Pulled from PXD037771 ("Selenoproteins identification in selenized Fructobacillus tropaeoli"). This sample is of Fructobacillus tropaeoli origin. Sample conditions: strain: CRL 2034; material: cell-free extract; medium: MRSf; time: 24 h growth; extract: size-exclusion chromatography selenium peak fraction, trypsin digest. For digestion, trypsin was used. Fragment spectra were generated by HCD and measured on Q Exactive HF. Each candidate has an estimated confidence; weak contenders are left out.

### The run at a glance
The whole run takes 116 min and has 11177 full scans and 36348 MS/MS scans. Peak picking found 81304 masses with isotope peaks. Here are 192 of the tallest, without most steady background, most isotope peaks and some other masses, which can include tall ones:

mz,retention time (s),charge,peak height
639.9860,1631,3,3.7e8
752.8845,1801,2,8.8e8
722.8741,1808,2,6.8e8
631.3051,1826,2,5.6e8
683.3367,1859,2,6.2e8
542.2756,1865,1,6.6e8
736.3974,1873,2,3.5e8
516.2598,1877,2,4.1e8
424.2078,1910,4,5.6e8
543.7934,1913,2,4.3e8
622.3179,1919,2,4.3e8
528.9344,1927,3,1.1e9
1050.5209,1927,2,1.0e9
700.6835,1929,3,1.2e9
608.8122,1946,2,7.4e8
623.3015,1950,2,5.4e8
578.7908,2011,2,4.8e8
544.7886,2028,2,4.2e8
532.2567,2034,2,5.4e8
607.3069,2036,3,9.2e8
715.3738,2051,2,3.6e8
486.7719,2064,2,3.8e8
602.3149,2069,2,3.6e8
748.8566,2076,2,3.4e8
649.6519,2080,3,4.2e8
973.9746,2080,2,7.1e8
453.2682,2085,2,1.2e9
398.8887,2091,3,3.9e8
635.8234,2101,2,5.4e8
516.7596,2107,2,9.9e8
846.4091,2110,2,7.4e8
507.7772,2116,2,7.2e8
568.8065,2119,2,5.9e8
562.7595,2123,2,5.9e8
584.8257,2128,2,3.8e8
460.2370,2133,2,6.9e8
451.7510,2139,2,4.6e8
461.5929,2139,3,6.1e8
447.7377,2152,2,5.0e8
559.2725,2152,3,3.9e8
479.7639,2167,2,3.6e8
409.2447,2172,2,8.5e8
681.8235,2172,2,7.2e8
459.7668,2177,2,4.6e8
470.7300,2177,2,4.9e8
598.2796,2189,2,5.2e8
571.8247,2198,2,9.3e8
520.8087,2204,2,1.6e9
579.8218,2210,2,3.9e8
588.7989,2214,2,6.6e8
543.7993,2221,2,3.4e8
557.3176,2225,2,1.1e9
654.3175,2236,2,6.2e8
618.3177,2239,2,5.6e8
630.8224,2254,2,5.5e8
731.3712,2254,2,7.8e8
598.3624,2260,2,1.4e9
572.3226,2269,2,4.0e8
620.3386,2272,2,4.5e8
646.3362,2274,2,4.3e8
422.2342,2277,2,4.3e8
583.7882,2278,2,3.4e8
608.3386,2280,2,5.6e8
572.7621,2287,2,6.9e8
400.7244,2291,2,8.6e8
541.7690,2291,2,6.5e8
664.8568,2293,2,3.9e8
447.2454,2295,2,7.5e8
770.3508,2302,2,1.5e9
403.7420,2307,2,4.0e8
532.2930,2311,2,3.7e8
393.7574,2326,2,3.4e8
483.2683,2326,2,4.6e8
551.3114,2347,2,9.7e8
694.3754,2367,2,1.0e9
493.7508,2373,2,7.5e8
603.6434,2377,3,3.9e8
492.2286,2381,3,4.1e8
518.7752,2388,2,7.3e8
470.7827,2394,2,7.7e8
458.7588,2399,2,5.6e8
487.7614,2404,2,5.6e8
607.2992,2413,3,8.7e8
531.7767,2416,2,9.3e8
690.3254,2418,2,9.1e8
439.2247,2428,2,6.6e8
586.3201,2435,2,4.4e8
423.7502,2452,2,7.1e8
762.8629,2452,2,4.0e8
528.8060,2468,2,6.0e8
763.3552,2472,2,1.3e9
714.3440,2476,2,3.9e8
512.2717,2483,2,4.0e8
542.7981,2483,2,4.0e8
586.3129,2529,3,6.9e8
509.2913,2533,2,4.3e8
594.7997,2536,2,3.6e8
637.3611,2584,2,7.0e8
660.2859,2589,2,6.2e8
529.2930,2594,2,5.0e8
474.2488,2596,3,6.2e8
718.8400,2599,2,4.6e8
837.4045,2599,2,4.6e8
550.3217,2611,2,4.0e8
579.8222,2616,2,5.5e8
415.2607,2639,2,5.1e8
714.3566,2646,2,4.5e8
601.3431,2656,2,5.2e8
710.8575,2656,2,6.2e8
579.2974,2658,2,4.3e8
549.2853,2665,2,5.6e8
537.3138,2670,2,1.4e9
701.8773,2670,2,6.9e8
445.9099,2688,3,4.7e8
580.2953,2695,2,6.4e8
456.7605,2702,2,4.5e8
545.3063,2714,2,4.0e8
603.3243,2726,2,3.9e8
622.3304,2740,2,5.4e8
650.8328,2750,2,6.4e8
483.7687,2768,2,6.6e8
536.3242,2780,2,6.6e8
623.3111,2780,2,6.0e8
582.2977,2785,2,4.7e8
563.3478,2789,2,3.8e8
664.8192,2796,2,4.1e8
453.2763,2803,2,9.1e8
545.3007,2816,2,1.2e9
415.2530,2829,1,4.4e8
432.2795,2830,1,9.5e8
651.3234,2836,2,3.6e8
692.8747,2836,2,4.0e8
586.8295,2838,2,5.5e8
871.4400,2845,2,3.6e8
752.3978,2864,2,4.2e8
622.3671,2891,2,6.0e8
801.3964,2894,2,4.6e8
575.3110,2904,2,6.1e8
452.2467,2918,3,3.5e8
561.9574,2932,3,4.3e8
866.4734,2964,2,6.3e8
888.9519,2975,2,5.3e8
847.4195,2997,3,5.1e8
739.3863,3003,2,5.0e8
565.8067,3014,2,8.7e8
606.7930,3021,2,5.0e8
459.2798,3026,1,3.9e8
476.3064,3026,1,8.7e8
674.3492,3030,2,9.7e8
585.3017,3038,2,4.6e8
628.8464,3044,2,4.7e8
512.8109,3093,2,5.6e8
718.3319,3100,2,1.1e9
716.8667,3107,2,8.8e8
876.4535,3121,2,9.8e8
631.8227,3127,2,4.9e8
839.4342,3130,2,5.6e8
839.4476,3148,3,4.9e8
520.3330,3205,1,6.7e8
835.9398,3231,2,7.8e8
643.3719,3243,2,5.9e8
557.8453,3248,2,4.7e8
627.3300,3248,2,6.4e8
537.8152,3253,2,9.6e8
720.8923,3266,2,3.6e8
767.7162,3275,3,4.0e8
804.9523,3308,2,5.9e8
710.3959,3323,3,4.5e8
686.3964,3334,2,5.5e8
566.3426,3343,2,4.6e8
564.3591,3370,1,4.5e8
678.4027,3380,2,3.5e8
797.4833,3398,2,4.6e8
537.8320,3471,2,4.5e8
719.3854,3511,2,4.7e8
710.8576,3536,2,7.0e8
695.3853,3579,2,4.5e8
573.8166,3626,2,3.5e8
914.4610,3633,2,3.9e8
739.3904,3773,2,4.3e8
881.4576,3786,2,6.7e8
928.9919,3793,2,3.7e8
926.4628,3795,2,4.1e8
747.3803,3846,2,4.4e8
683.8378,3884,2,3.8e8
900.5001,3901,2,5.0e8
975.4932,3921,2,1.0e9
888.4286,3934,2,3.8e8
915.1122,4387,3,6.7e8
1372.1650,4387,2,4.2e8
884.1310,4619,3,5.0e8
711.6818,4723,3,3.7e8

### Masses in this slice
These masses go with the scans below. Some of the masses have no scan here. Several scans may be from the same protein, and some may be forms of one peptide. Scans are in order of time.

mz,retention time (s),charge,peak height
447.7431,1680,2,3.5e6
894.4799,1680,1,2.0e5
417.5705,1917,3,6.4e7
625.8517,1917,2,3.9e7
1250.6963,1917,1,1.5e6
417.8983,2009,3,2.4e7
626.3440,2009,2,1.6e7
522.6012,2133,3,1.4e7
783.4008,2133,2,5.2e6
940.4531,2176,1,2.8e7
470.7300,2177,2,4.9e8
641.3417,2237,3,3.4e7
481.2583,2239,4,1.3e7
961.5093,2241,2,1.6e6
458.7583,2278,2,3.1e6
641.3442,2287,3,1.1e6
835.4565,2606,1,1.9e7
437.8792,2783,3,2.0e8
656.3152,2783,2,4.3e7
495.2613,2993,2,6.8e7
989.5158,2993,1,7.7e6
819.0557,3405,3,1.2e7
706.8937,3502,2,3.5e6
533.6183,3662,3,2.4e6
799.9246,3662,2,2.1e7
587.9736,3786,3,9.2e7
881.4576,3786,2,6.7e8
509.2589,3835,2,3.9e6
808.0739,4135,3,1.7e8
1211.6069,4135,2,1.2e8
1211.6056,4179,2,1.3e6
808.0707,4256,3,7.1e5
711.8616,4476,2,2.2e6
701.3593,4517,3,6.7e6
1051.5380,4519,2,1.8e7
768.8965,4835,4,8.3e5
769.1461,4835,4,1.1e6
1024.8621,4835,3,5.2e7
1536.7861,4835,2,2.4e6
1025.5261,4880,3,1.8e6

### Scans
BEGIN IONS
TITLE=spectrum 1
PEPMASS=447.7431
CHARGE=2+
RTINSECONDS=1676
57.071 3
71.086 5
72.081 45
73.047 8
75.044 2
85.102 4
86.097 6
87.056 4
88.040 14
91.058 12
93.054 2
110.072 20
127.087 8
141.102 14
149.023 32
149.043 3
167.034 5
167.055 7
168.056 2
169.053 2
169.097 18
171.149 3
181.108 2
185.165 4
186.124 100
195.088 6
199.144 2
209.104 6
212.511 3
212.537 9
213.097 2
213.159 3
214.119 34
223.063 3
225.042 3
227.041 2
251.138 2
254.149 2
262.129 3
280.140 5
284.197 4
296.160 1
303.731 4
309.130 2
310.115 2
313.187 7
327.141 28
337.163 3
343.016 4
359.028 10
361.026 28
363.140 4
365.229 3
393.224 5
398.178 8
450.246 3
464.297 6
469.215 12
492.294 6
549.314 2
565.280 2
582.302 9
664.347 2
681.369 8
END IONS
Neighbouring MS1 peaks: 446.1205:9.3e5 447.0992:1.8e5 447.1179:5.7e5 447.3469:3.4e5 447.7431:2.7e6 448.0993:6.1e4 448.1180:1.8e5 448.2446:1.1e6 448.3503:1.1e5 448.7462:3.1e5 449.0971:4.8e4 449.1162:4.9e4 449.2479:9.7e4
Labelled peaks: y3 (327.141), y4 (398.178), y5 (469.215), y6 (582.302), y7 (681.369), b2 (214.119), b3 (313.187), y3-H2O (309.130), y3-NH3 (310.115), y7-NH3 (664.347), b3-NH3 (296.160), a1 (87.056), a2 (186.124), int(VV-CO) (171.149), int(AH-CO) (181.108), int(VI-CO) (185.165), int(HG) (195.088), int(VV) (199.144), int(AH) (209.104), int(VI) (213.159), int(AAH) (280.140), int(VIA) (284.197), int(AAHG) (337.163), int(IAAH) (393.224), imm(V) (72.081), imm(L/I) (86.097), imm(H) (110.072)
Ranking:
* NVVIAAHGN (prob. 99%)

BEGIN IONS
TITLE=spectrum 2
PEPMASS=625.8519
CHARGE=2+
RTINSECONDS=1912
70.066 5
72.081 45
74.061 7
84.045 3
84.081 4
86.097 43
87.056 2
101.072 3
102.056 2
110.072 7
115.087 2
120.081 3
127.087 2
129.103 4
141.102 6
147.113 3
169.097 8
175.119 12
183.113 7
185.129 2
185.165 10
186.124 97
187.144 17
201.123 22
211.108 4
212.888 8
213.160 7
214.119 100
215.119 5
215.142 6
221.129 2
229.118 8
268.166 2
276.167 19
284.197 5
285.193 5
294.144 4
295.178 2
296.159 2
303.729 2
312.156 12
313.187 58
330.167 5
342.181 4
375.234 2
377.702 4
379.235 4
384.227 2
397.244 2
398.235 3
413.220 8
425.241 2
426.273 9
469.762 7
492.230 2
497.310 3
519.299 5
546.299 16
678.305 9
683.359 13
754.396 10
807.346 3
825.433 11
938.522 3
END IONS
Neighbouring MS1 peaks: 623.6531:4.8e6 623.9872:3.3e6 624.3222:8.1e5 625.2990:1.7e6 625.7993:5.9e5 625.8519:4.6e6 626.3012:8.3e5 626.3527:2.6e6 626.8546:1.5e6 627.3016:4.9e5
Relative to scan 1, this peptide measures about 356.22 Da heavier. Recurring here: that scan's b2 and b3. Shifted by that mass: scan 1's y3 to 683.359 (y6 here), y4 to 754.396 (y7 here), y5 to 825.433 (y8 here), y6 to 938.522 (y9 here).
Labelled peaks: y1 (175.119), y3 (375.234), y5 (546.299), y6 (683.359), y6(2+) (342.181), y7 (754.396), y7(2+) (377.702), y8 (825.433), y8(2+) (413.220), y9 (938.522), y9(2+) (469.762), y10(2+) (519.299), b2 (214.119), b3 (313.187), b4 (426.273), b5 (497.310), b3-H2O (295.178), b3-NH3 (296.159), a1 (87.056), a2 (186.124), a3 (285.193), int(SL-H2O) (183.113), int(IA) (185.129), int(VI-CO) (185.165), int(SL) (201.123), int(VI) (213.160), int(VIA) (284.197), imm(V) (72.081), imm(L/I) (86.097), imm(H) (110.072)
Ranking:
* NVVIAAHGNSLR (prob. 99%)

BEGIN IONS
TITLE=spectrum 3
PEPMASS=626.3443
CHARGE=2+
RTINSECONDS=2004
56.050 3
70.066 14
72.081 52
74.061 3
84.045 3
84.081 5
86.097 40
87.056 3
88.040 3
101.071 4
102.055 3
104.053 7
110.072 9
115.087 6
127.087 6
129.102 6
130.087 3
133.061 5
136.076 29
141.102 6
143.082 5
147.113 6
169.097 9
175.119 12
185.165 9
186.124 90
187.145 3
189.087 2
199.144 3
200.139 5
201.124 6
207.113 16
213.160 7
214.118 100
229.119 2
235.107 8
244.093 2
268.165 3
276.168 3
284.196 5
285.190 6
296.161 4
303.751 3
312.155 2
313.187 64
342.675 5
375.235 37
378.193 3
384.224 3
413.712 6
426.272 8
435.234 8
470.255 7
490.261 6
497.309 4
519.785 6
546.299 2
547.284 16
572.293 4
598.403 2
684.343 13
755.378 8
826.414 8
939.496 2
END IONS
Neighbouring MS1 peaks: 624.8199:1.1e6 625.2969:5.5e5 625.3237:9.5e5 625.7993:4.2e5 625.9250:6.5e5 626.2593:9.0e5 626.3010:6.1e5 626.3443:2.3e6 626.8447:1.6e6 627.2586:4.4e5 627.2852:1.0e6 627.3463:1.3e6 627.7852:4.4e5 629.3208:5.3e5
Relative to scan 2, the neutral mass is about 0.98 Da heavier. Shared peaks include that scan's b2, b3, b4, b5, y1 and y3. Moved by the same mass, divided by the ion's charge: that scan's y5 to 547.284, y6 to 684.343, y6(2+) to 342.675, y7 to 755.378, y7(2+) to 378.193.
Labelled peaks: y1 (175.119), y3 (375.235), y4 (490.261), y5 (547.284), y6 (684.343), y6(2+) (342.675), y7 (755.378), y7(2+) (378.193), y8 (826.414), y8(2+) (413.712), y9 (939.496), y9(2+) (470.255), y10(2+) (519.785), b2 (214.118), b3 (313.187), b4 (426.272), b5 (497.309), b3-NH3 (296.161), a1 (87.056), a2 (186.124), a3 (285.190), int(AA-CO) (115.087), int(AA) (143.082), int(VI-CO) (185.165), int(VV) (199.144), int(SL) (201.124), int(VI) (213.160), int(VIA) (284.196), imm(V) (72.081), imm(L/I) (86.097), imm(H) (110.072)
Ranking:
* NVVIAAHGN[Deamidated]SLR (prob. 99%)

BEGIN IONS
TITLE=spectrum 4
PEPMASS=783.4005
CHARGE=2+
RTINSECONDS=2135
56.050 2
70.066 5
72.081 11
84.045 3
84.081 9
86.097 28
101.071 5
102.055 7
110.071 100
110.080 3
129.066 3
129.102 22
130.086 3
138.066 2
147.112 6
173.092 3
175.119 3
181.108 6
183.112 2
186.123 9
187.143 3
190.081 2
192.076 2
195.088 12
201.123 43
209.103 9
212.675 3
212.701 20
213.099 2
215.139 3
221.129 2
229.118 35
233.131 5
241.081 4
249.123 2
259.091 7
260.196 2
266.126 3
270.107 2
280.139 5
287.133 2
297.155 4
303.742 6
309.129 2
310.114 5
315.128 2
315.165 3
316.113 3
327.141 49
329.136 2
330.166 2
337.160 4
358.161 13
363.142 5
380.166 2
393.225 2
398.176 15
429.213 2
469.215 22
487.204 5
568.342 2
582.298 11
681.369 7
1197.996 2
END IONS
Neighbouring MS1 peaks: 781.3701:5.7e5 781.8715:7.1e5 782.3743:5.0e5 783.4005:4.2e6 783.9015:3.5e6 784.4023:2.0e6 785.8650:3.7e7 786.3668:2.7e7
Against scan 1, this peptide measures about 671.31 Da heavier. Shared peaks include scan 1's y3, y4, y5, y6 and y7.
Labelled peaks: y2 (190.081), y3 (327.141), y4 (398.176), y5 (469.215), y6 (582.298), y7 (681.369), b2 (229.118), b3 (358.161), b4 (487.204), y3-H2O (309.129), y3-NH3 (310.114), y4-H2O (380.166), a2 (201.123), a3 (330.166), int(AH-CO) (181.108), int(GK) (186.123), int(HG) (195.088), int(AH) (209.103), int(EE-H2O) (241.081), int(EE) (259.091), int(AHG) (266.126), int(AAH) (280.139), int(EGK-H2O) (297.155), int(EGK) (315.165), int(EEG) (316.113), int(AAHG) (337.160), int(IAAH) (393.225), imm(V) (72.081), imm(E-H2O) (84.045), imm(K-NH3) (84.081), imm(L/I) (86.097), imm(E) (102.055), imm(H) (110.071)
Ranking:
* DLEEGKNVVIAAHGN (prob. 99%)

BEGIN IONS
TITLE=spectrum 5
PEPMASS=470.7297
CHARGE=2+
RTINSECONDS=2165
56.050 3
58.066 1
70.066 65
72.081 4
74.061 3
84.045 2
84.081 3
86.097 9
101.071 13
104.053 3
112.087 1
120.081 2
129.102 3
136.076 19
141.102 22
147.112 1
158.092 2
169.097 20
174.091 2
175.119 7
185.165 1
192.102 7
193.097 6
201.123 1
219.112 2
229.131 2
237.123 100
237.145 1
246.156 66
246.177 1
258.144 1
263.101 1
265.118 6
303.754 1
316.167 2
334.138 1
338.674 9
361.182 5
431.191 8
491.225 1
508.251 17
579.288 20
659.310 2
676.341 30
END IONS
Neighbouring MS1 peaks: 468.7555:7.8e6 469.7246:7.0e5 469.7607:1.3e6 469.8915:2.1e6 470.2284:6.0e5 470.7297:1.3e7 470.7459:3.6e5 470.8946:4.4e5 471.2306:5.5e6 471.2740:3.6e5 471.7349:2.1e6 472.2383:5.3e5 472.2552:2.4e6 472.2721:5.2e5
Labelled peaks: y1 (175.119), y2 (246.156), y3 (361.182), y4 (508.251), y5 (579.288), y6 (676.341), y6(2+) (338.674), b2 (265.118), y1-NH3 (158.092), y2-NH3 (229.131), y4-NH3 (491.225), y6-NH3 (659.310), a1 (74.061), a2 (237.123), int(PA-CO) (141.102), int(PA) (169.097), int(AF) (219.112), int(FD) (263.101), int(PAF) (316.167), int(AFD) (334.138), int(PAFD) (431.191), imm(P) (70.066), imm(R-NH3) (112.087), imm(F) (120.081), imm(Y) (136.076)
Ranking:
* TYPAFDAR (prob. 99%)

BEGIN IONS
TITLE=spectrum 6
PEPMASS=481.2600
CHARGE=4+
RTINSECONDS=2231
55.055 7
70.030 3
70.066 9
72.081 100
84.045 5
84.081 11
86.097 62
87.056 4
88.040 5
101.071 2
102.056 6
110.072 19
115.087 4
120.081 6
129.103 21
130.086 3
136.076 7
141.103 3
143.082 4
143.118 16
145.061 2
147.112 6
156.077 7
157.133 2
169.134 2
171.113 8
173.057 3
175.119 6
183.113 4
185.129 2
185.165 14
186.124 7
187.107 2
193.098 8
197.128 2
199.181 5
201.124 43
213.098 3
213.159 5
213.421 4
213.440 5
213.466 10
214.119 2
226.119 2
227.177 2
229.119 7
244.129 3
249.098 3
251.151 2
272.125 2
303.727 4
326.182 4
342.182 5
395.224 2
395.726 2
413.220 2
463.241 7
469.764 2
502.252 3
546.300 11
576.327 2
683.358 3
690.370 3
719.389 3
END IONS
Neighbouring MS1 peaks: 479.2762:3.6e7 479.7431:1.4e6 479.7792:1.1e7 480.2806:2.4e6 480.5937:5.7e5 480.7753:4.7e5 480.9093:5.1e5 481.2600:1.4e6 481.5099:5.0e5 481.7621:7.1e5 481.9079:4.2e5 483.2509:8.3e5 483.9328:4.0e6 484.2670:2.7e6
Against scan 4, this peptide measures about 356.22 Da heavier. Shared peaks include scan 4's b2. Moved by the same mass: scan 4's y2 to 546.300 (y5 here), y3 to 683.358 (y6 here).
Labelled peaks: y1 (175.119), y5 (546.300), y6 (683.358), y6(2+) (342.182), y8(2+) (413.220), y9(2+) (469.764), b2 (229.119), a1 (88.040), a2 (201.124), int(AA-CO) (115.087), int(AA) (143.082), int(IA-CO) (157.133), int(IA) (185.129), int(VI-CO) (185.165), int(GK) (186.124), int(VI) (213.159), int(NV) (214.119), imm(V) (72.081), imm(E-H2O) (84.045), imm(K-NH3) (84.081), imm(L/I) (86.097), imm(N) (87.056), imm(E) (102.056), imm(H) (110.072)
Ranking:
* DLEEGKNVVIAAHGNSLR (prob. 90%)

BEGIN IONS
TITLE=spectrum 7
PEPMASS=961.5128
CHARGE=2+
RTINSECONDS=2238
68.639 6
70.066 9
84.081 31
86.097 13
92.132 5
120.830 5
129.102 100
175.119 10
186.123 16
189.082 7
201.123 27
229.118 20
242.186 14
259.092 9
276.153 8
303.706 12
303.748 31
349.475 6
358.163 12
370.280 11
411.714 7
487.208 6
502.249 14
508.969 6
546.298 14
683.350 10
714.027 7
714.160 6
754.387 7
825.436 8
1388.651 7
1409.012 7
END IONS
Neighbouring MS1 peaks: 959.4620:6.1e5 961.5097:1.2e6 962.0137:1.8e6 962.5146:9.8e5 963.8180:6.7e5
The same neutral mass as scan 6, in a different charge state and at about the same time. Recurring here: that scan's b2, y1, y5 and y6.
Labelled peaks: y1 (175.119), y5 (546.298), y6 (683.350), y7 (754.387), y8 (825.436), b2 (229.118), b3 (358.163), b4 (487.208), a2 (201.123), imm(K-NH3) (84.081), imm(L/I) (86.097)
Ranking:
* DLEEGKNVVIAAHGNSLR (prob. 90%)

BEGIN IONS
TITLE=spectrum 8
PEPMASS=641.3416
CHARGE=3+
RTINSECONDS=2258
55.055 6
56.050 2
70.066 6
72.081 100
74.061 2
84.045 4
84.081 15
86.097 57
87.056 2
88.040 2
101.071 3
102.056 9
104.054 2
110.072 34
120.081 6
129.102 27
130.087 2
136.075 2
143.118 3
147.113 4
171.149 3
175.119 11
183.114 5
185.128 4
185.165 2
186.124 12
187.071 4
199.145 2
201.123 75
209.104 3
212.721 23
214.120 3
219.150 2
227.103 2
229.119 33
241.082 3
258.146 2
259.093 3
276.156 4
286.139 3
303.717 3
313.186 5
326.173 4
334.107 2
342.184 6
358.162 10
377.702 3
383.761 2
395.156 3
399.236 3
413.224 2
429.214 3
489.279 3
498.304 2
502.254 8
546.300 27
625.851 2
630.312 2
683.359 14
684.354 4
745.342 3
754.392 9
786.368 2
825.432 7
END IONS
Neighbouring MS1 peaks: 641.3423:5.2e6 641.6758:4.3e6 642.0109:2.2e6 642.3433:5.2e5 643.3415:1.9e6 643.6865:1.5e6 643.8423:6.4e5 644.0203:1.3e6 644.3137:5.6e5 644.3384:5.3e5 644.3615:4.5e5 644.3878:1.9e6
The same neutral mass as scan 6, in a different charge state and at about the same time. Shared peaks include that scan's b2, y1, y5, y6, y6(2+) and y8(2+).
Labelled peaks: y1 (175.119), y4 (489.279), y5 (546.300), y6 (683.359), y6(2+) (342.184), y7 (754.392), y7(2+) (377.702), y8 (825.432), y8(2+) (413.224), y12(2+) (625.851), b2 (229.119), b3 (358.162), b7 (786.368), a1 (88.040), a2 (201.123), int(VV-CO) (171.149), int(IA) (185.128), int(GK) (186.124), int(EG) (187.071), int(VV) (199.145), int(AH) (209.104), int(NV) (214.120), int(EE-H2O) (241.082), int(EE) (259.093), int(NVV) (313.186), int(GKNV) (399.236), imm(V) (72.081), imm(E-H2O) (84.045), imm(K-NH3) (84.081), imm(L/I) (86.097), imm(N) (87.056), imm(E) (102.056), imm(H) (110.072)
Ranking:
* DLEEGKNVVIAAHGNSLR (prob. 99%)

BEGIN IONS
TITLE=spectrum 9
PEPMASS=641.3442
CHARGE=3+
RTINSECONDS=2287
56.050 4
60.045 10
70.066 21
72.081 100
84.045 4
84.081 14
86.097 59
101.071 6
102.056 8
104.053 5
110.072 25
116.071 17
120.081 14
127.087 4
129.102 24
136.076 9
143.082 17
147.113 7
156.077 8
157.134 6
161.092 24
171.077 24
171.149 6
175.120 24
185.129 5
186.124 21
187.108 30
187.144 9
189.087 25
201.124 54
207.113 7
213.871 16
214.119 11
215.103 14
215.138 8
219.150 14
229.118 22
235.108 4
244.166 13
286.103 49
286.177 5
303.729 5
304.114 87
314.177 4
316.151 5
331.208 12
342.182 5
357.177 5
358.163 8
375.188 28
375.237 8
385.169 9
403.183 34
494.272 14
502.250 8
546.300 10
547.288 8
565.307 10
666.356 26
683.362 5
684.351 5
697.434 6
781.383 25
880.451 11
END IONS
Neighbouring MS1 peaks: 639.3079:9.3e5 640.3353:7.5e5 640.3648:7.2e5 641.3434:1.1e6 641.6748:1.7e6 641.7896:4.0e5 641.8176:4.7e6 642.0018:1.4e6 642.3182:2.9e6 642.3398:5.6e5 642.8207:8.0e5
The same neutral mass as scan 6, in a different charge state. Recurring here: scan 6's b2, y1, y5, y6 and y6(2+).
Labelled peaks: y1 (175.120), y3 (375.237), y5 (546.300), y6 (683.362), y6(2+) (342.182), y16(3+) (565.307), b2 (229.118), b3 (358.163), b7-NH3(2+) (385.169), a2 (201.124), imm(S) (60.045), imm(V) (72.081), imm(E-H2O) (84.045), imm(K-NH3) (84.081), imm(L/I) (86.097), imm(E) (102.056), imm(H) (110.072)
Ranking:
* DLEEGKNVVIAAHGNSLR (prob. 90%)

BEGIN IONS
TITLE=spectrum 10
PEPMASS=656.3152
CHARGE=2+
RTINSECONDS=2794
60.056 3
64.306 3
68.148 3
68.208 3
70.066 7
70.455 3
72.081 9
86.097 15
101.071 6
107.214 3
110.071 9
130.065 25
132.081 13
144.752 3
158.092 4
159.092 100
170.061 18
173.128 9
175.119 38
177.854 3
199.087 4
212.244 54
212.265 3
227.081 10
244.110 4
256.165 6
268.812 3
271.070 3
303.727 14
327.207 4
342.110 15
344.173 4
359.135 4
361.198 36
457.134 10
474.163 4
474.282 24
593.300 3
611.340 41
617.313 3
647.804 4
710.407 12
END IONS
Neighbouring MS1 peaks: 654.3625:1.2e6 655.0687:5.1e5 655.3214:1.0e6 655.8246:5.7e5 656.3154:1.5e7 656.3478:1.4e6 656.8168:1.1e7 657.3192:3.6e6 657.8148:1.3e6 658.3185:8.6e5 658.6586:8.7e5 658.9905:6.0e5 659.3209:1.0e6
Labelled peaks: y1 (175.119), y2 (361.198), y3 (474.282), y4 (611.340), y5 (710.407), b2 (244.110), b3 (359.135), b4 (474.163), y1-NH3 (158.092), y2-NH3 (344.173), p-NH3(2+) (647.804), imm(V) (72.081), imm(L/I) (86.097), imm(Q) (101.071), imm(H) (110.071), imm(W) (159.092)
Ranking:
* WGDDQVHIWR (prob. 99%)

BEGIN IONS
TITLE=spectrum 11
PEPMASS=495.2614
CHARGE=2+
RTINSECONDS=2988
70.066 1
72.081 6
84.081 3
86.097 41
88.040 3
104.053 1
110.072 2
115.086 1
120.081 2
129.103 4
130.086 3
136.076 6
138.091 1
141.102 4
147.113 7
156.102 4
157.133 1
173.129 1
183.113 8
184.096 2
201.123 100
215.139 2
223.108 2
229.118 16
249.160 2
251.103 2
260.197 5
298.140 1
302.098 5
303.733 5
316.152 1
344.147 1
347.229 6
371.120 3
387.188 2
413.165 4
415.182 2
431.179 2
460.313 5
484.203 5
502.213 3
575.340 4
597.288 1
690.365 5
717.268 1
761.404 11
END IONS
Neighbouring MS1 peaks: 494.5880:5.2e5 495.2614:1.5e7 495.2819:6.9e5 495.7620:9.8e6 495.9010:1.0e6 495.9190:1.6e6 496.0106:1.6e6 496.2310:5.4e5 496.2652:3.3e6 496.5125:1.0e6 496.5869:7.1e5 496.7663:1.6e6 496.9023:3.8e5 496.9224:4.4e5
Labelled peaks: y1 (147.113), y2 (260.197), y3 (347.229), y4 (460.313), y5 (575.340), y6 (690.365), y7 (761.404), b2 (229.118), b4 (415.182), y1-H2O (129.103), y1-NH3 (130.086), a1 (88.040), a2 (201.123), a4 (387.188), int(DLS-H2O) (298.140), int(ADD) (302.098), int(DLS) (316.152), int(DDL) (344.147), int(DDLS) (431.179), imm(K-NH3) (84.081), imm(L/I) (86.097)
Ranking:
* DLADDLSIK (prob. 99%)

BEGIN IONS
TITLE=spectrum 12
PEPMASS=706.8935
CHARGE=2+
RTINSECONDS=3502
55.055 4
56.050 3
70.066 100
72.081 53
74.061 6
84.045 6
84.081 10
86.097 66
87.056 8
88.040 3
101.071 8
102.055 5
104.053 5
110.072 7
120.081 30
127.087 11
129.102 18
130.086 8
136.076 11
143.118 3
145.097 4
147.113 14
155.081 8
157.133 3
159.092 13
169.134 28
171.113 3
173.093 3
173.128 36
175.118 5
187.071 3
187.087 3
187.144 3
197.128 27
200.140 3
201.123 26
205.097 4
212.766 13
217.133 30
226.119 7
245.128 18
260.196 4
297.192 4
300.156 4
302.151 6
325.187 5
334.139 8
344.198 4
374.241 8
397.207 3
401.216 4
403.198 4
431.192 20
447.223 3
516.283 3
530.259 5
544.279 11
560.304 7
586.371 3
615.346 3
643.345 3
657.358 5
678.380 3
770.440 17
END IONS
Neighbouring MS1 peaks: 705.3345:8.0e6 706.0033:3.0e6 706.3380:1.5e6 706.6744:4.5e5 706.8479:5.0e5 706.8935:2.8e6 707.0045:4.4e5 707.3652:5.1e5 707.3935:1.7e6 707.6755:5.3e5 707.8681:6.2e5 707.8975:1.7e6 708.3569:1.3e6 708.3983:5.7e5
Labelled peaks: y1 (147.113), y2 (260.196), y3 (374.241), y5 (560.304), y7 (770.440), y12(2+) (657.358), b2 (197.128), b3 (344.198), b4 (401.216), b5 (530.259), b6 (643.345), y1-H2O (129.102), y1-NH3 (130.086), a2 (169.134), a6 (615.346), int(LG-CO) (143.118), int(LG) (171.113), int(GE) (187.071), int(FG) (205.097), int(PF-CO) (217.133), int(PF) (245.128), int(GEL) (300.156), int(PFG) (302.151), int(FGE) (334.139), int(GELP) (397.207), int(PFGE) (431.192), int(FGEL) (447.223), int(PFGEL) (544.279), imm(P) (70.066), imm(V) (72.081), imm(E-H2O) (84.045), imm(K-NH3) (84.081), imm(L/I) (86.097), imm(N) (87.056), imm(E) (102.055), imm(F) (120.081)
Ranking:
* VPFGELPLGENLK (prob. 99%)

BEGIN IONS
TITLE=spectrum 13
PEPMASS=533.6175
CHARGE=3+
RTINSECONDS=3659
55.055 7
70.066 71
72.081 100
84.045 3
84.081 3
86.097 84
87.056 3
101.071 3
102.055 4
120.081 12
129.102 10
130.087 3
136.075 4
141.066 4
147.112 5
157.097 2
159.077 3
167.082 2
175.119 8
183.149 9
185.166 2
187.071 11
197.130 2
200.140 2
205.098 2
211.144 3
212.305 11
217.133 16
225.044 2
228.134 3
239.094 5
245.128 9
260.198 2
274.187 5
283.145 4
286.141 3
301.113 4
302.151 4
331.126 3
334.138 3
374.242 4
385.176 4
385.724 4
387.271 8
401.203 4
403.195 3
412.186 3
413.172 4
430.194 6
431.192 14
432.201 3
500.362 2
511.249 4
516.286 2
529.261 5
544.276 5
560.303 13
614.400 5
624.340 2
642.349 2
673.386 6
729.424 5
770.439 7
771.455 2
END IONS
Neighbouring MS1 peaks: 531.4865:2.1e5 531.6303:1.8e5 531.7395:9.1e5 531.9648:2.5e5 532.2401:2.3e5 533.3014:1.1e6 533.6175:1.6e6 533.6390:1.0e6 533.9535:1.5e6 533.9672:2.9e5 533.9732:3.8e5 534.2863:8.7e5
Against scan 12, this peptide measures about 186.06 Da heavier. The peaks in common include scan 12's y1, y2, y3, y5 and y7.
Labelled peaks: y1 (147.112), y2 (260.198), y3 (374.242), y5 (560.303), y6 (673.386), y7 (770.439), y7(2+) (385.724), b2 (187.071), b3 (286.141), y1-H2O (129.102), y1-NH3 (130.087), a2 (159.077), int(LP-CO) (183.149), int(VP) (197.130), int(NL-CO) (200.140), int(FG) (205.098), int(LP) (211.144), int(PF-CO) (217.133), int(NL) (228.134), int(PF) (245.128), int(GEN) (301.113), int(PFG) (302.151), int(FGE) (334.138), int(PFGE) (431.192), int(PLGEN) (511.249), int(PFGEL) (544.276), imm(P) (70.066), imm(V) (72.081), imm(E-H2O) (84.045), imm(K-NH3) (84.081), imm(L/I) (86.097), imm(N) (87.056), imm(E) (102.055), imm(F) (120.081)
Ranking:
* ADVPFGELPLGENLK (prob. 85%)

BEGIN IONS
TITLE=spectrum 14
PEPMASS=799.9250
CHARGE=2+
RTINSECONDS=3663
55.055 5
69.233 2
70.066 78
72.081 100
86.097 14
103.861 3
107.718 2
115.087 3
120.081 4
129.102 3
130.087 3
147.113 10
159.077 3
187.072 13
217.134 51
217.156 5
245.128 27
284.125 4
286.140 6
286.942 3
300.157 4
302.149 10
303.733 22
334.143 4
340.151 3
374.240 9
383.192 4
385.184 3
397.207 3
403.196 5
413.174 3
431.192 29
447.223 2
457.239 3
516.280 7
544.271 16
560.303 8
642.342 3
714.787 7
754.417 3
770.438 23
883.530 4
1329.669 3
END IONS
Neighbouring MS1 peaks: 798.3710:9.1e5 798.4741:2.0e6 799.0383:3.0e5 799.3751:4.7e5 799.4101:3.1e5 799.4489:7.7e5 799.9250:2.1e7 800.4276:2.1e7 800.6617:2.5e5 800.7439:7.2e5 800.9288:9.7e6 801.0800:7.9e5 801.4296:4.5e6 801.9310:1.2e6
The same neutral mass as scan 13, at another charge and at about the same time. The peaks in common include scan 13's b2, b3, y1, y3, y5 and y7.
Labelled peaks: y1 (147.113), y3 (374.240), y5 (560.303), y7 (770.438), y8 (883.530), b2 (187.072), b3 (286.140), b4 (383.192), y1-H2O (129.102), y1-NH3 (130.087), a2 (159.077), int(PF-CO) (217.134), int(PF) (245.128), int(GEL) (300.157), int(PFG) (302.149), int(GELP) (397.207), int(PFGE) (431.192), int(FGEL) (447.223), imm(P) (70.066), imm(V) (72.081), imm(L/I) (86.097), imm(F) (120.081)
Ranking:
* ADVPFGELPLGENLK (prob. 99%)

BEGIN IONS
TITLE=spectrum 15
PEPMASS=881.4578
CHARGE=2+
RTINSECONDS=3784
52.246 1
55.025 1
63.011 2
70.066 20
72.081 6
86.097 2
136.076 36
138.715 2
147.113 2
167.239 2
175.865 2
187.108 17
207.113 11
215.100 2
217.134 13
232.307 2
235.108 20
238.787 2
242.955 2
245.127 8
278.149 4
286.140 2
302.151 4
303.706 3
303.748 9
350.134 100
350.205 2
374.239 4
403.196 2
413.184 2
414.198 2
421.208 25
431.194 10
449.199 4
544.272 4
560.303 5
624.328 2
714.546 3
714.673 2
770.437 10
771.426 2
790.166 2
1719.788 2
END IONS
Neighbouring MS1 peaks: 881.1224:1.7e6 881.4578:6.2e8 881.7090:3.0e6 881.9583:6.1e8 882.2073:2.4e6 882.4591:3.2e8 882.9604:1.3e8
Against scan 14, this peptide measures about 163.07 Da heavier. Recurring here: that scan's y1, y3, y5 and y7. Moved by the same mass: that scan's b2 to 350.134 (b3 here), b3 to 449.199 (b4 here).
Labelled peaks: y1 (147.113), y3 (374.239), y5 (560.303), y7 (770.437), b2 (235.108), b3 (350.134), b4 (449.199), b4-H2O (431.194), a2 (207.113), a4 (421.208), int(DV-CO) (187.108), int(DV) (215.100), int(PF-CO) (217.134), int(PF) (245.127), int(ADV) (286.140), int(PFG) (302.151), int(LGEN) (414.198), int(PFGEL) (544.272), imm(P) (70.066), imm(V) (72.081), imm(L/I) (86.097), imm(Y) (136.076)
Ranking:
* YADVPFGELPLGENLK (prob. 90%)

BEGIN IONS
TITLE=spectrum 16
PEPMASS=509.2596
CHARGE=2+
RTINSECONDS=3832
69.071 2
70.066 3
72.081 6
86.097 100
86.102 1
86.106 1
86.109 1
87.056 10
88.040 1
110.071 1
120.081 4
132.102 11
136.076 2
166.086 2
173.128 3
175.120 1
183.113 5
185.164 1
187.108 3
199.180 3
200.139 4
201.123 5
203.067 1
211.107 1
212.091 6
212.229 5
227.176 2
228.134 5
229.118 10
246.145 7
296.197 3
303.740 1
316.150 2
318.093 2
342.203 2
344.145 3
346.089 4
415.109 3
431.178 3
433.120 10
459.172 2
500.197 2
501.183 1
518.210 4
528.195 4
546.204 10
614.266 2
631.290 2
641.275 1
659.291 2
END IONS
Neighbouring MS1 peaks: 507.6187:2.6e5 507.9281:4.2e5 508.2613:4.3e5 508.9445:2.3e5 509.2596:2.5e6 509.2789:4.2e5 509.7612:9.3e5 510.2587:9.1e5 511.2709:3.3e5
Labelled peaks: y1 (132.102), y2 (246.145), b2 (201.123), b3 (316.150), b4 (431.178), b5 (546.204), b6 (659.291), y2-H2O (228.134), y2-NH3 (229.118), y3-NH3 (342.203), b2-H2O (183.113), b5-H2O (528.195), b6-H2O (641.275), a2 (173.128), a5 (518.210), a6 (631.290), int(IL-CO) (199.180), int(SD) (203.067), int(IL) (227.176), int(SDD) (318.093), int(DDI) (344.145), int(DDD) (346.089), int(SDDD) (433.120), int(DDDI) (459.172), imm(L/I) (86.097), imm(N) (87.056), imm(D) (88.040)
Ranking:
* ISDDDILNL (prob. 99%)

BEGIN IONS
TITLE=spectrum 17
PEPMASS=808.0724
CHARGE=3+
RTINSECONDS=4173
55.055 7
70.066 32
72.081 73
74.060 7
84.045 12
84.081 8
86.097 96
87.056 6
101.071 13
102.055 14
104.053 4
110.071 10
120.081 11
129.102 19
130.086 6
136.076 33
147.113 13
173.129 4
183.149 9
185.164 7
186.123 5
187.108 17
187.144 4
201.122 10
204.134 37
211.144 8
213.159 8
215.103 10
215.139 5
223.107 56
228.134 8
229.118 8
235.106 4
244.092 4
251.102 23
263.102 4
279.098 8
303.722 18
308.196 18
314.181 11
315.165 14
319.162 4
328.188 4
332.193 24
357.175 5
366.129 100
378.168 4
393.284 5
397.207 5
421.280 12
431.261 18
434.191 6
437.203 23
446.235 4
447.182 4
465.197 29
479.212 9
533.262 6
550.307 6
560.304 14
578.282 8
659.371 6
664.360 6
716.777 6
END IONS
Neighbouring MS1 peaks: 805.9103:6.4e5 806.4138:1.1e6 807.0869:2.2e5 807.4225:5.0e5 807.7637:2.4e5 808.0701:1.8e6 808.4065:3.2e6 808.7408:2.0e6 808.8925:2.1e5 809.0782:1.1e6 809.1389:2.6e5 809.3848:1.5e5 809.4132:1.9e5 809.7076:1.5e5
Labelled peaks: y1 (147.113), y1(2+) (74.060), y2 (204.134), y3 (332.193), y4 (431.261), y5 (560.304), y6 (659.371), b2 (251.102), b3 (366.129), b4 (465.197), b5 (578.282), y1-H2O (129.102), y1-NH3 (130.086), y2-H2O (186.123), y2-NH3 (187.108), y3-H2O (314.181), y3-NH3 (315.165), b4-H2O (447.182), a2 (223.107), a4 (437.203), int(TV-CO) (173.129), int(LP-CO) (183.149), int(VL-CO) (185.164), int(TV) (201.122), int(LP) (211.144), int(VL) (213.159), int(DV) (215.103), int(VQ) (228.134), int(VE) (229.118), int(EN) (244.092), int(YD) (279.098), int(LPP) (308.196), int(DVL) (328.188), int(LEN) (357.175), int(YDV) (378.168), int(LPPL) (421.280), imm(P) (70.066), imm(V) (72.081), imm(E-H2O) (84.045), imm(K-NH3) (84.081), imm(L/I) (86.097), imm(N) (87.056), imm(Q) (101.071), imm(E) (102.055), imm(Y) (136.076)
Ranking:
* SYDVLPPLLENYEETVEVQGK (prob. 99%)

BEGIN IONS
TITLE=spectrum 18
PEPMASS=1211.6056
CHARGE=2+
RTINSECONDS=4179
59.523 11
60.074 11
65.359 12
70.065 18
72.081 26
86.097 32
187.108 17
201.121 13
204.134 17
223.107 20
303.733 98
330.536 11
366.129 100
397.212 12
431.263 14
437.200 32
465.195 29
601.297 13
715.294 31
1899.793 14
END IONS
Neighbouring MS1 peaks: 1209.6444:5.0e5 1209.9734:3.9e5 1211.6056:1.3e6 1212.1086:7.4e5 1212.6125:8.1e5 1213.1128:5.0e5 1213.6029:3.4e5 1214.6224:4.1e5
The same neutral mass as scan 17, in a different charge state and at about the same time. Shared peaks include that scan's b3, b4, y2 and y4.
Labelled peaks: y2 (204.134), y4 (431.263), b3 (366.129), b4 (465.195), y2-NH3 (187.108), a2 (223.107), a4 (437.200), int(TV) (201.121), imm(P) (70.065), imm(V) (72.081), imm(L/I) (86.097)
Ranking:
* SYDVLPPLLENYEETVEVQGK (prob. 60%)

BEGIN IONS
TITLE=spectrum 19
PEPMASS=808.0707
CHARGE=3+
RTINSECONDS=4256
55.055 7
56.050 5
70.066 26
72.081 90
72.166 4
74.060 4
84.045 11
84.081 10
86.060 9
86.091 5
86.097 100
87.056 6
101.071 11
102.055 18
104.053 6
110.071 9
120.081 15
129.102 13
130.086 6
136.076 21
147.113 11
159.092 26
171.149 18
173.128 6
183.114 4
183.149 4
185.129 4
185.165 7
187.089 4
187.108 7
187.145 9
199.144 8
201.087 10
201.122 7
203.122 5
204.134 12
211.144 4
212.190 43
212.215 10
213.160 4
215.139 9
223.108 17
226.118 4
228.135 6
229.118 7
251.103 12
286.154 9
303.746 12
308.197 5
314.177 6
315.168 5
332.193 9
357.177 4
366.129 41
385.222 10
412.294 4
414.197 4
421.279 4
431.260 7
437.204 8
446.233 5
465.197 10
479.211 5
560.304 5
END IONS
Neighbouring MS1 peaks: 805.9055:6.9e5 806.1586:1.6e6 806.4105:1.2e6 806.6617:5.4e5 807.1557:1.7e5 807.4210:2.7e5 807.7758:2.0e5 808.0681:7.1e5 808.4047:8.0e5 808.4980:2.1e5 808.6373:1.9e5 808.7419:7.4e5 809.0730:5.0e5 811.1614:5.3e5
Same precursor as scan 17. Shared peaks include that scan's b3, b4, y1, y1(2+), y2, y3, y4 and y5.
Labelled peaks: y1 (147.113), y1(2+) (74.060), y2 (204.134), y3 (332.193), y4 (431.260), y5 (560.304), b2 (251.103), b3 (366.129), b4 (465.197), y1-H2O (129.102), y1-NH3 (130.086), y2-NH3 (187.108), y3-NH3 (315.168), a2 (223.108), a4 (437.204), int(TV-CO) (173.128), int(TV-H2O) (183.114), int(LP-CO) (183.149), int(VL-CO) (185.165), int(TV) (201.122), int(LP) (211.144), int(VL) (213.160), int(VQ) (228.135), int(VE) (229.118), int(LPP) (308.197), int(LEN) (357.177), int(EVQG) (414.197), int(LPPL) (421.279), imm(P) (70.066), imm(V) (72.081), imm(E-H2O) (84.045), imm(K-NH3) (84.081), imm(L/I) (86.097), imm(N) (87.056), imm(Q) (101.071), imm(E) (102.055), imm(Y) (136.076)
Ranking:
* SYDVLPPLLENYEETVEVQGK (prob. 90%)

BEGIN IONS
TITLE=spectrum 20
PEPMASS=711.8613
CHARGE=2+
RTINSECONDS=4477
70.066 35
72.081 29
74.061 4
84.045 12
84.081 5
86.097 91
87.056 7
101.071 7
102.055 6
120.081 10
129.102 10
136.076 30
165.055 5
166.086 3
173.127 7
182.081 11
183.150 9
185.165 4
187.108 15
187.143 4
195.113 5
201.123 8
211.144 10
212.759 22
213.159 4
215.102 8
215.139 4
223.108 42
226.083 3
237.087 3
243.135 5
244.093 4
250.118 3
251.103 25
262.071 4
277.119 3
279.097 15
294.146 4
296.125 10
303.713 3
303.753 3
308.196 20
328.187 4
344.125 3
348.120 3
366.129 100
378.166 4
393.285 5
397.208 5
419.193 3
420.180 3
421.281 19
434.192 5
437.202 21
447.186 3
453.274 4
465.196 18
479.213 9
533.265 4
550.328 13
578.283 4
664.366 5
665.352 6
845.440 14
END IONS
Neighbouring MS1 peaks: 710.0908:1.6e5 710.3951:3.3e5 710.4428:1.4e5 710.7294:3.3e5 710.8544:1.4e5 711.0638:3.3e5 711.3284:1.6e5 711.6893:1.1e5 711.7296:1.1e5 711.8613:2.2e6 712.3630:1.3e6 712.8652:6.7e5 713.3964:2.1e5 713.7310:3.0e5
Compared with scan 19, this peptide measures about 999.48 Da lighter. Shared peaks include that scan's b2, b3 and b4.
Labelled peaks: y1 (182.081), y2 (296.125), y7 (845.440), b2 (251.103), b3 (366.129), b4 (465.196), b5 (578.283), y2-NH3 (279.097), b3-H2O (348.120), b4-H2O (447.186), a2 (223.108), a4 (437.202), int(LP-CO) (183.150), int(VL-CO) (185.165), int(DV-CO) (187.108), int(PP) (195.113), int(LP) (211.144), int(VL) (213.159), int(DV) (215.102), int(LE-CO) (215.139), int(EN-H2O) (226.083), int(LE) (243.135), int(EN) (244.093), int(LPP) (308.196), int(DVL) (328.187), int(YDV) (378.166), int(LPPL) (421.281), int(PLLE) (453.274), int(PPLLEN) (664.366), imm(P) (70.066), imm(V) (72.081), imm(E-H2O) (84.045), imm(L/I) (86.097), imm(N) (87.056), imm(E) (102.055), imm(Y) (136.076)
Ranking:
* SYDVLPPLLENY (prob. 99%)

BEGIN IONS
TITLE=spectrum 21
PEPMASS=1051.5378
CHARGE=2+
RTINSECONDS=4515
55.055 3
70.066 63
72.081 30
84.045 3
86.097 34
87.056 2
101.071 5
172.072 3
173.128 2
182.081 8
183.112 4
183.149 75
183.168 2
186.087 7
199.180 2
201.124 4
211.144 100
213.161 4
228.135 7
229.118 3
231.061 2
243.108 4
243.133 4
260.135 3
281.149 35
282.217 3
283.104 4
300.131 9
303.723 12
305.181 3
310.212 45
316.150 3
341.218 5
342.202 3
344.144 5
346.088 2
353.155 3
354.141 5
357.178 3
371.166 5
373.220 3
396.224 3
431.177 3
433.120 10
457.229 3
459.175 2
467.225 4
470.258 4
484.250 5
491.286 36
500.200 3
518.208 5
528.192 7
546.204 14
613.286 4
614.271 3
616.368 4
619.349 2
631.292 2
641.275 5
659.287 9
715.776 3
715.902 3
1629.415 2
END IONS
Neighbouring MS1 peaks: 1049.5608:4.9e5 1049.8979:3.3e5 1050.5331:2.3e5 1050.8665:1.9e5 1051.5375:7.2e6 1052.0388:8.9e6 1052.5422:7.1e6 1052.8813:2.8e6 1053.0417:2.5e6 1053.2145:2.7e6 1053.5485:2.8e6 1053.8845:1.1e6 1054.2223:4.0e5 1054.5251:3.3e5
Compared with scan 16, the neutral mass is about 1084.56 Da heavier. Shared peaks include scan 16's b2, b3, b4, b5 and b6.
Labelled peaks: y1 (182.081), y2 (281.149), y4 (491.286), y5 (619.349), b2 (201.124), b3 (316.150), b4 (431.177), b5 (546.204), b6 (659.287), b2-H2O (183.112), b5-H2O (528.192), b6-H2O (641.275), a2 (173.128), a5 (518.208), a6 (631.292), int(ANG) (243.108), int(NGQ) (300.131), int(PIV) (310.212), int(ILN) (341.218), int(DIL) (342.202), int(DDI) (344.144), int(DDD) (346.088), int(NLE) (357.178), int(ANGQ) (371.166), int(GQPI) (396.224), int(SDDD) (433.120), int(DDIL) (457.229), int(DDDI) (459.175), int(LNLE) (470.258), imm(P) (70.066), imm(V) (72.081), imm(E-H2O) (84.045), imm(L/I) (86.097), imm(N) (87.056), imm(Q) (101.071)
Ranking:
* ISDDDILNLEIANGQPIVY (prob. 99%)

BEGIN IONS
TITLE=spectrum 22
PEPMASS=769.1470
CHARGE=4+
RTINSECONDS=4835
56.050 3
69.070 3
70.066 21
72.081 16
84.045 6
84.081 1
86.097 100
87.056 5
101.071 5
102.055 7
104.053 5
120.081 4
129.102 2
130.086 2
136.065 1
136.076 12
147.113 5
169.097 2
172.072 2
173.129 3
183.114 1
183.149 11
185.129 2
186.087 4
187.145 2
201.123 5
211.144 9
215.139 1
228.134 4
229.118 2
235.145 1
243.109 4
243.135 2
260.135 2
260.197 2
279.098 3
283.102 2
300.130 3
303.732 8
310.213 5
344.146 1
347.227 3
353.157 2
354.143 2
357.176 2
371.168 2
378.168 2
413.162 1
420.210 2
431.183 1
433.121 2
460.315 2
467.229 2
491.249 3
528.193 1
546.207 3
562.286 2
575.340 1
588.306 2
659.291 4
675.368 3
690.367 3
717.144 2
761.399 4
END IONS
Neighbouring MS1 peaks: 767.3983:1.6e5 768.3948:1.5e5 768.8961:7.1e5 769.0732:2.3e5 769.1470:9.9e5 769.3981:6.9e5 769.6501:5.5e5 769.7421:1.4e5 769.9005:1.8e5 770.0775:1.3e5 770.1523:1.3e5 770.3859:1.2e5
Labelled peaks: y1 (147.113), y2 (260.197), y3 (347.227), y4 (460.315), y5 (575.340), y6 (690.367), y7 (761.399), b2 (201.123), b4 (431.183), b5 (546.207), b6 (659.291), y1-H2O (129.102), y1-NH3 (130.086), b2-H2O (183.114), b4-H2O (413.162), b5-H2O (528.193), a2 (173.129), int(NG) (172.072), int(PI-CO) (183.149), int(IA) (185.129), int(AN) (186.087), int(PI) (211.144), int(LE-CO) (215.139), int(LN) (228.134), int(DI) (229.118), int(ANG) (243.109), int(LE) (243.135), int(YD) (279.098), int(NGQ) (300.130), int(PIV) (310.213), int(DDI) (344.146), int(NLE) (357.176), int(ANGQ) (371.168), int(VYD) (378.168), int(SDDD) (433.121), int(IVYD) (491.249), int(PIVYD) (588.306), imm(P) (70.066), imm(V) (72.081), imm(E-H2O) (84.045), imm(K-NH3) (84.081), imm(L/I) (86.097), imm(N) (87.056), imm(Q) (101.071), imm(E) (102.055), imm(Y) (136.076)
Ranking:
* ISDDDILNLEIANGQPIVYDLADDLSIK at M+1 (prob. 85%)

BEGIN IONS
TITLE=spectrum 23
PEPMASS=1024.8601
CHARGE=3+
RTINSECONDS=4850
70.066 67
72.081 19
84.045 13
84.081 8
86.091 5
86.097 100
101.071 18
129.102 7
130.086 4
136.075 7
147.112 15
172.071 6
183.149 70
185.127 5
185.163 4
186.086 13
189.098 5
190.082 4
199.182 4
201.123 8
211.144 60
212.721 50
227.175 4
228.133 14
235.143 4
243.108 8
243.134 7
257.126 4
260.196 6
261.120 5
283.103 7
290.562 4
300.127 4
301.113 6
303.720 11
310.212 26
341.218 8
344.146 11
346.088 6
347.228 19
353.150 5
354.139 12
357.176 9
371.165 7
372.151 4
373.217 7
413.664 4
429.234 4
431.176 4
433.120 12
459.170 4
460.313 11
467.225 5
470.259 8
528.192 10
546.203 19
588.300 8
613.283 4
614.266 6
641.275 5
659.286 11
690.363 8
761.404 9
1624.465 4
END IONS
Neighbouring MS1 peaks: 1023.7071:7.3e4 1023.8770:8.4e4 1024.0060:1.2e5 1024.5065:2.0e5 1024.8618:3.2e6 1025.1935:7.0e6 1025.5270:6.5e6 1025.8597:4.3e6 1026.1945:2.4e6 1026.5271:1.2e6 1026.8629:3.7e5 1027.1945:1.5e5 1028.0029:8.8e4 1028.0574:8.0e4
Against scan 21, this peptide measures about 970.50 Da heavier. Recurring here: scan 21's b2, b4, b5 and b6.
Labelled peaks: y1 (147.112), y2 (260.196), y3 (347.228), y4 (460.313), y6 (690.363), y7 (761.404), b2 (201.123), b4 (431.176), b5 (546.203), b6 (659.286), y1-H2O (129.102), y1-NH3 (130.086), y8-NH3(2+) (429.234), b5-H2O (528.192), b6-H2O (641.275), int(ANG) (243.108), int(NGQ) (300.127), int(PIV) (310.212), int(ILN) (341.218), int(DDI) (344.146), int(DDD) (346.088), int(NLE) (357.176), int(ANGQ) (371.165), int(SDDD) (433.120), int(DDDI) (459.170), int(LNLE) (470.259), int(PIVYD) (588.300), imm(P) (70.066), imm(V) (72.081), imm(E-H2O) (84.045), imm(K-NH3) (84.081), imm(L/I) (86.097), imm(Q) (101.071), imm(Y) (136.075)
Ranking:
* ISDDDILNLEIANGQPIVYDLADDLSIK (prob. 90%)

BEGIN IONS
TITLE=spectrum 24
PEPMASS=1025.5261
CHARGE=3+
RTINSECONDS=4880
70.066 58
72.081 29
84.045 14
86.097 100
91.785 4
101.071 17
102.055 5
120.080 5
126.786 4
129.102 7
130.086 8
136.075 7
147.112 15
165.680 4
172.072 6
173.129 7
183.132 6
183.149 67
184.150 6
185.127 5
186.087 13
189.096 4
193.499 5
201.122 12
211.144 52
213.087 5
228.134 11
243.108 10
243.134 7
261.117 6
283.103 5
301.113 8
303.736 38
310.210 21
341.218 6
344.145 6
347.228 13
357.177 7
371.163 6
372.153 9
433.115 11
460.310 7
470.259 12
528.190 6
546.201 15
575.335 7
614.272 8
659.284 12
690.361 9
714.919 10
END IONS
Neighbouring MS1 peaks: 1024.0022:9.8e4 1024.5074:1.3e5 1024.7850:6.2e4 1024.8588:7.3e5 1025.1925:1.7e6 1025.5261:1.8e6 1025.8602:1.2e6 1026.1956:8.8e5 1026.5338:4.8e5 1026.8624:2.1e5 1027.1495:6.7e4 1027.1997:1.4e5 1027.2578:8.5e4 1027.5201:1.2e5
Labelled peaks: y1 (147.112), y3 (347.228), y4 (460.310), y5 (575.335), y6 (690.361), b2 (201.122), b5 (546.201), b6 (659.284), y1-H2O (129.102), y1-NH3 (130.086), b5-H2O (528.190), a2 (173.129), int(NG) (172.072), int(PI-CO) (183.149), int(IA) (185.127), int(AN) (186.087), int(PI) (211.144), int(LN) (228.134), int(ANG) (243.108), int(LE) (243.134), int(PIV) (310.210), int(ILN) (341.218), int(DDI) (344.145), int(NLE) (357.177), int(ANGQ) (371.163), int(SDDD) (433.115), int(LNLE) (470.259), imm(P) (70.066), imm(V) (72.081), imm(E-H2O) (84.045), imm(L/I) (86.097), imm(Q) (101.071), imm(E) (102.055), imm(Y) (136.075), int(PI-CO) isotope (184.150)
Ranking:
* ISDDDILNLEIANGQPIVYDLADDLSIK at M+2 (prob. 60%)
* ISDDDILNLEIAN[Deamidated]GQPIVYDLADDLSIK at M+1 (prob. 25%)
The 1 Da shift has two readings: isotope or deamidation.

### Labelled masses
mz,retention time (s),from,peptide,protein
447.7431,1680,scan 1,NVVIAAHGN,gpmA
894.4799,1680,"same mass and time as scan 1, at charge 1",NVVIAAHGN,gpmA
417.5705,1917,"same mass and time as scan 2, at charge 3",NVVIAAHGNSLR,gpmA
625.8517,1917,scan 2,NVVIAAHGNSLR,gpmA
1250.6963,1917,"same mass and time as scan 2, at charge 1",NVVIAAHGNSLR,gpmA
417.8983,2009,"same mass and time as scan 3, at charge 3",NVVIAAHGN[Deamidated]SLR,gpmA
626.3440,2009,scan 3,NVVIAAHGN[Deamidated]SLR,gpmA
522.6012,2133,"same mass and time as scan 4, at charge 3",DLEEGKNVVIAAHGN,gpmA
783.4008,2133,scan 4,DLEEGKNVVIAAHGN,gpmA
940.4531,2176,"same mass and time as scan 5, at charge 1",TYPAFDAR,gpmA
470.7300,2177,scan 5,TYPAFDAR,gpmA
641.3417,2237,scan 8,DLEEGKNVVIAAHGNSLR,gpmA
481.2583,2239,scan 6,DLEEGKNVVIAAHGNSLR,gpmA
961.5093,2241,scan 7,DLEEGKNVVIAAHGNSLR,gpmA
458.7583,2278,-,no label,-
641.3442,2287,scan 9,DLEEGKNVVIAAHGNSLR,gpmA
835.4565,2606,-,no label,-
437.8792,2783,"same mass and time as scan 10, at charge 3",WGDDQVHIWR,gpmA
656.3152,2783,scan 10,WGDDQVHIWR,gpmA
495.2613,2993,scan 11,DLADDLSIK,gpmA
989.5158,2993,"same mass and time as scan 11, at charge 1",DLADDLSIK,gpmA
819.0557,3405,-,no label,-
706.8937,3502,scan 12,VPFGELPLGENLK,gpmA
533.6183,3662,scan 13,ADVPFGELPLGENLK,gpmA
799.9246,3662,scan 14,ADVPFGELPLGENLK,gpmA
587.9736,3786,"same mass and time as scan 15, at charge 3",YADVPFGELPLGENLK,gpmA
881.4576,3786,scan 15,YADVPFGELPLGENLK,gpmA
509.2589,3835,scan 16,ISDDDILNL,gpmA
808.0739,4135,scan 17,SYDVLPPLLENYEETVEVQGK,gpmA
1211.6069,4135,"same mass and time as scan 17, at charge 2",SYDVLPPLLENYEETVEVQGK,gpmA
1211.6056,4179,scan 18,SYDVLPPLLENYEETVEVQGK (uncertain),"gpmA, if the peptide is right"
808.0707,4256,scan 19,SYDVLPPLLENYEETVEVQGK,gpmA
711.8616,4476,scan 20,SYDVLPPLLENY,gpmA
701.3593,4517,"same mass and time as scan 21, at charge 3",ISDDDILNLEIANGQPIVY,gpmA
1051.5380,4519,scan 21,ISDDDILNLEIANGQPIVY,gpmA
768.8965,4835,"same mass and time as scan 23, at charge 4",ISDDDILNLEIANGQPIVYDLADDLSIK,gpmA
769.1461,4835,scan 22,ISDDDILNLEIANGQPIVYDLADDLSIK at M+1,gpmA
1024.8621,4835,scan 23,ISDDDILNLEIANGQPIVYDLADDLSIK,gpmA
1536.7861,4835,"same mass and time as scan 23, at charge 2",ISDDDILNLEIANGQPIVYDLADDLSIK,gpmA
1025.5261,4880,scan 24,ISDDDILNLEIANGQPIVYDLADDLSIK at M+2 (uncertain),gpmA

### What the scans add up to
- Scans 1, 2, 3, 4, 5, 6, 7, 8, 9, 10, 11, 12, 13, 14, 15, 16, 17, 19, 20, 21, 22, 23 and 24: 15 peptides of 2,3-bisphosphoglycerate-dependent phosphoglycerate mutase (gpmA, A0A3F3HHC1). These scans cover residues 105-114, 116-160, 177-194 and 203-230 of its 237 residues. Scan 18 may belong here too.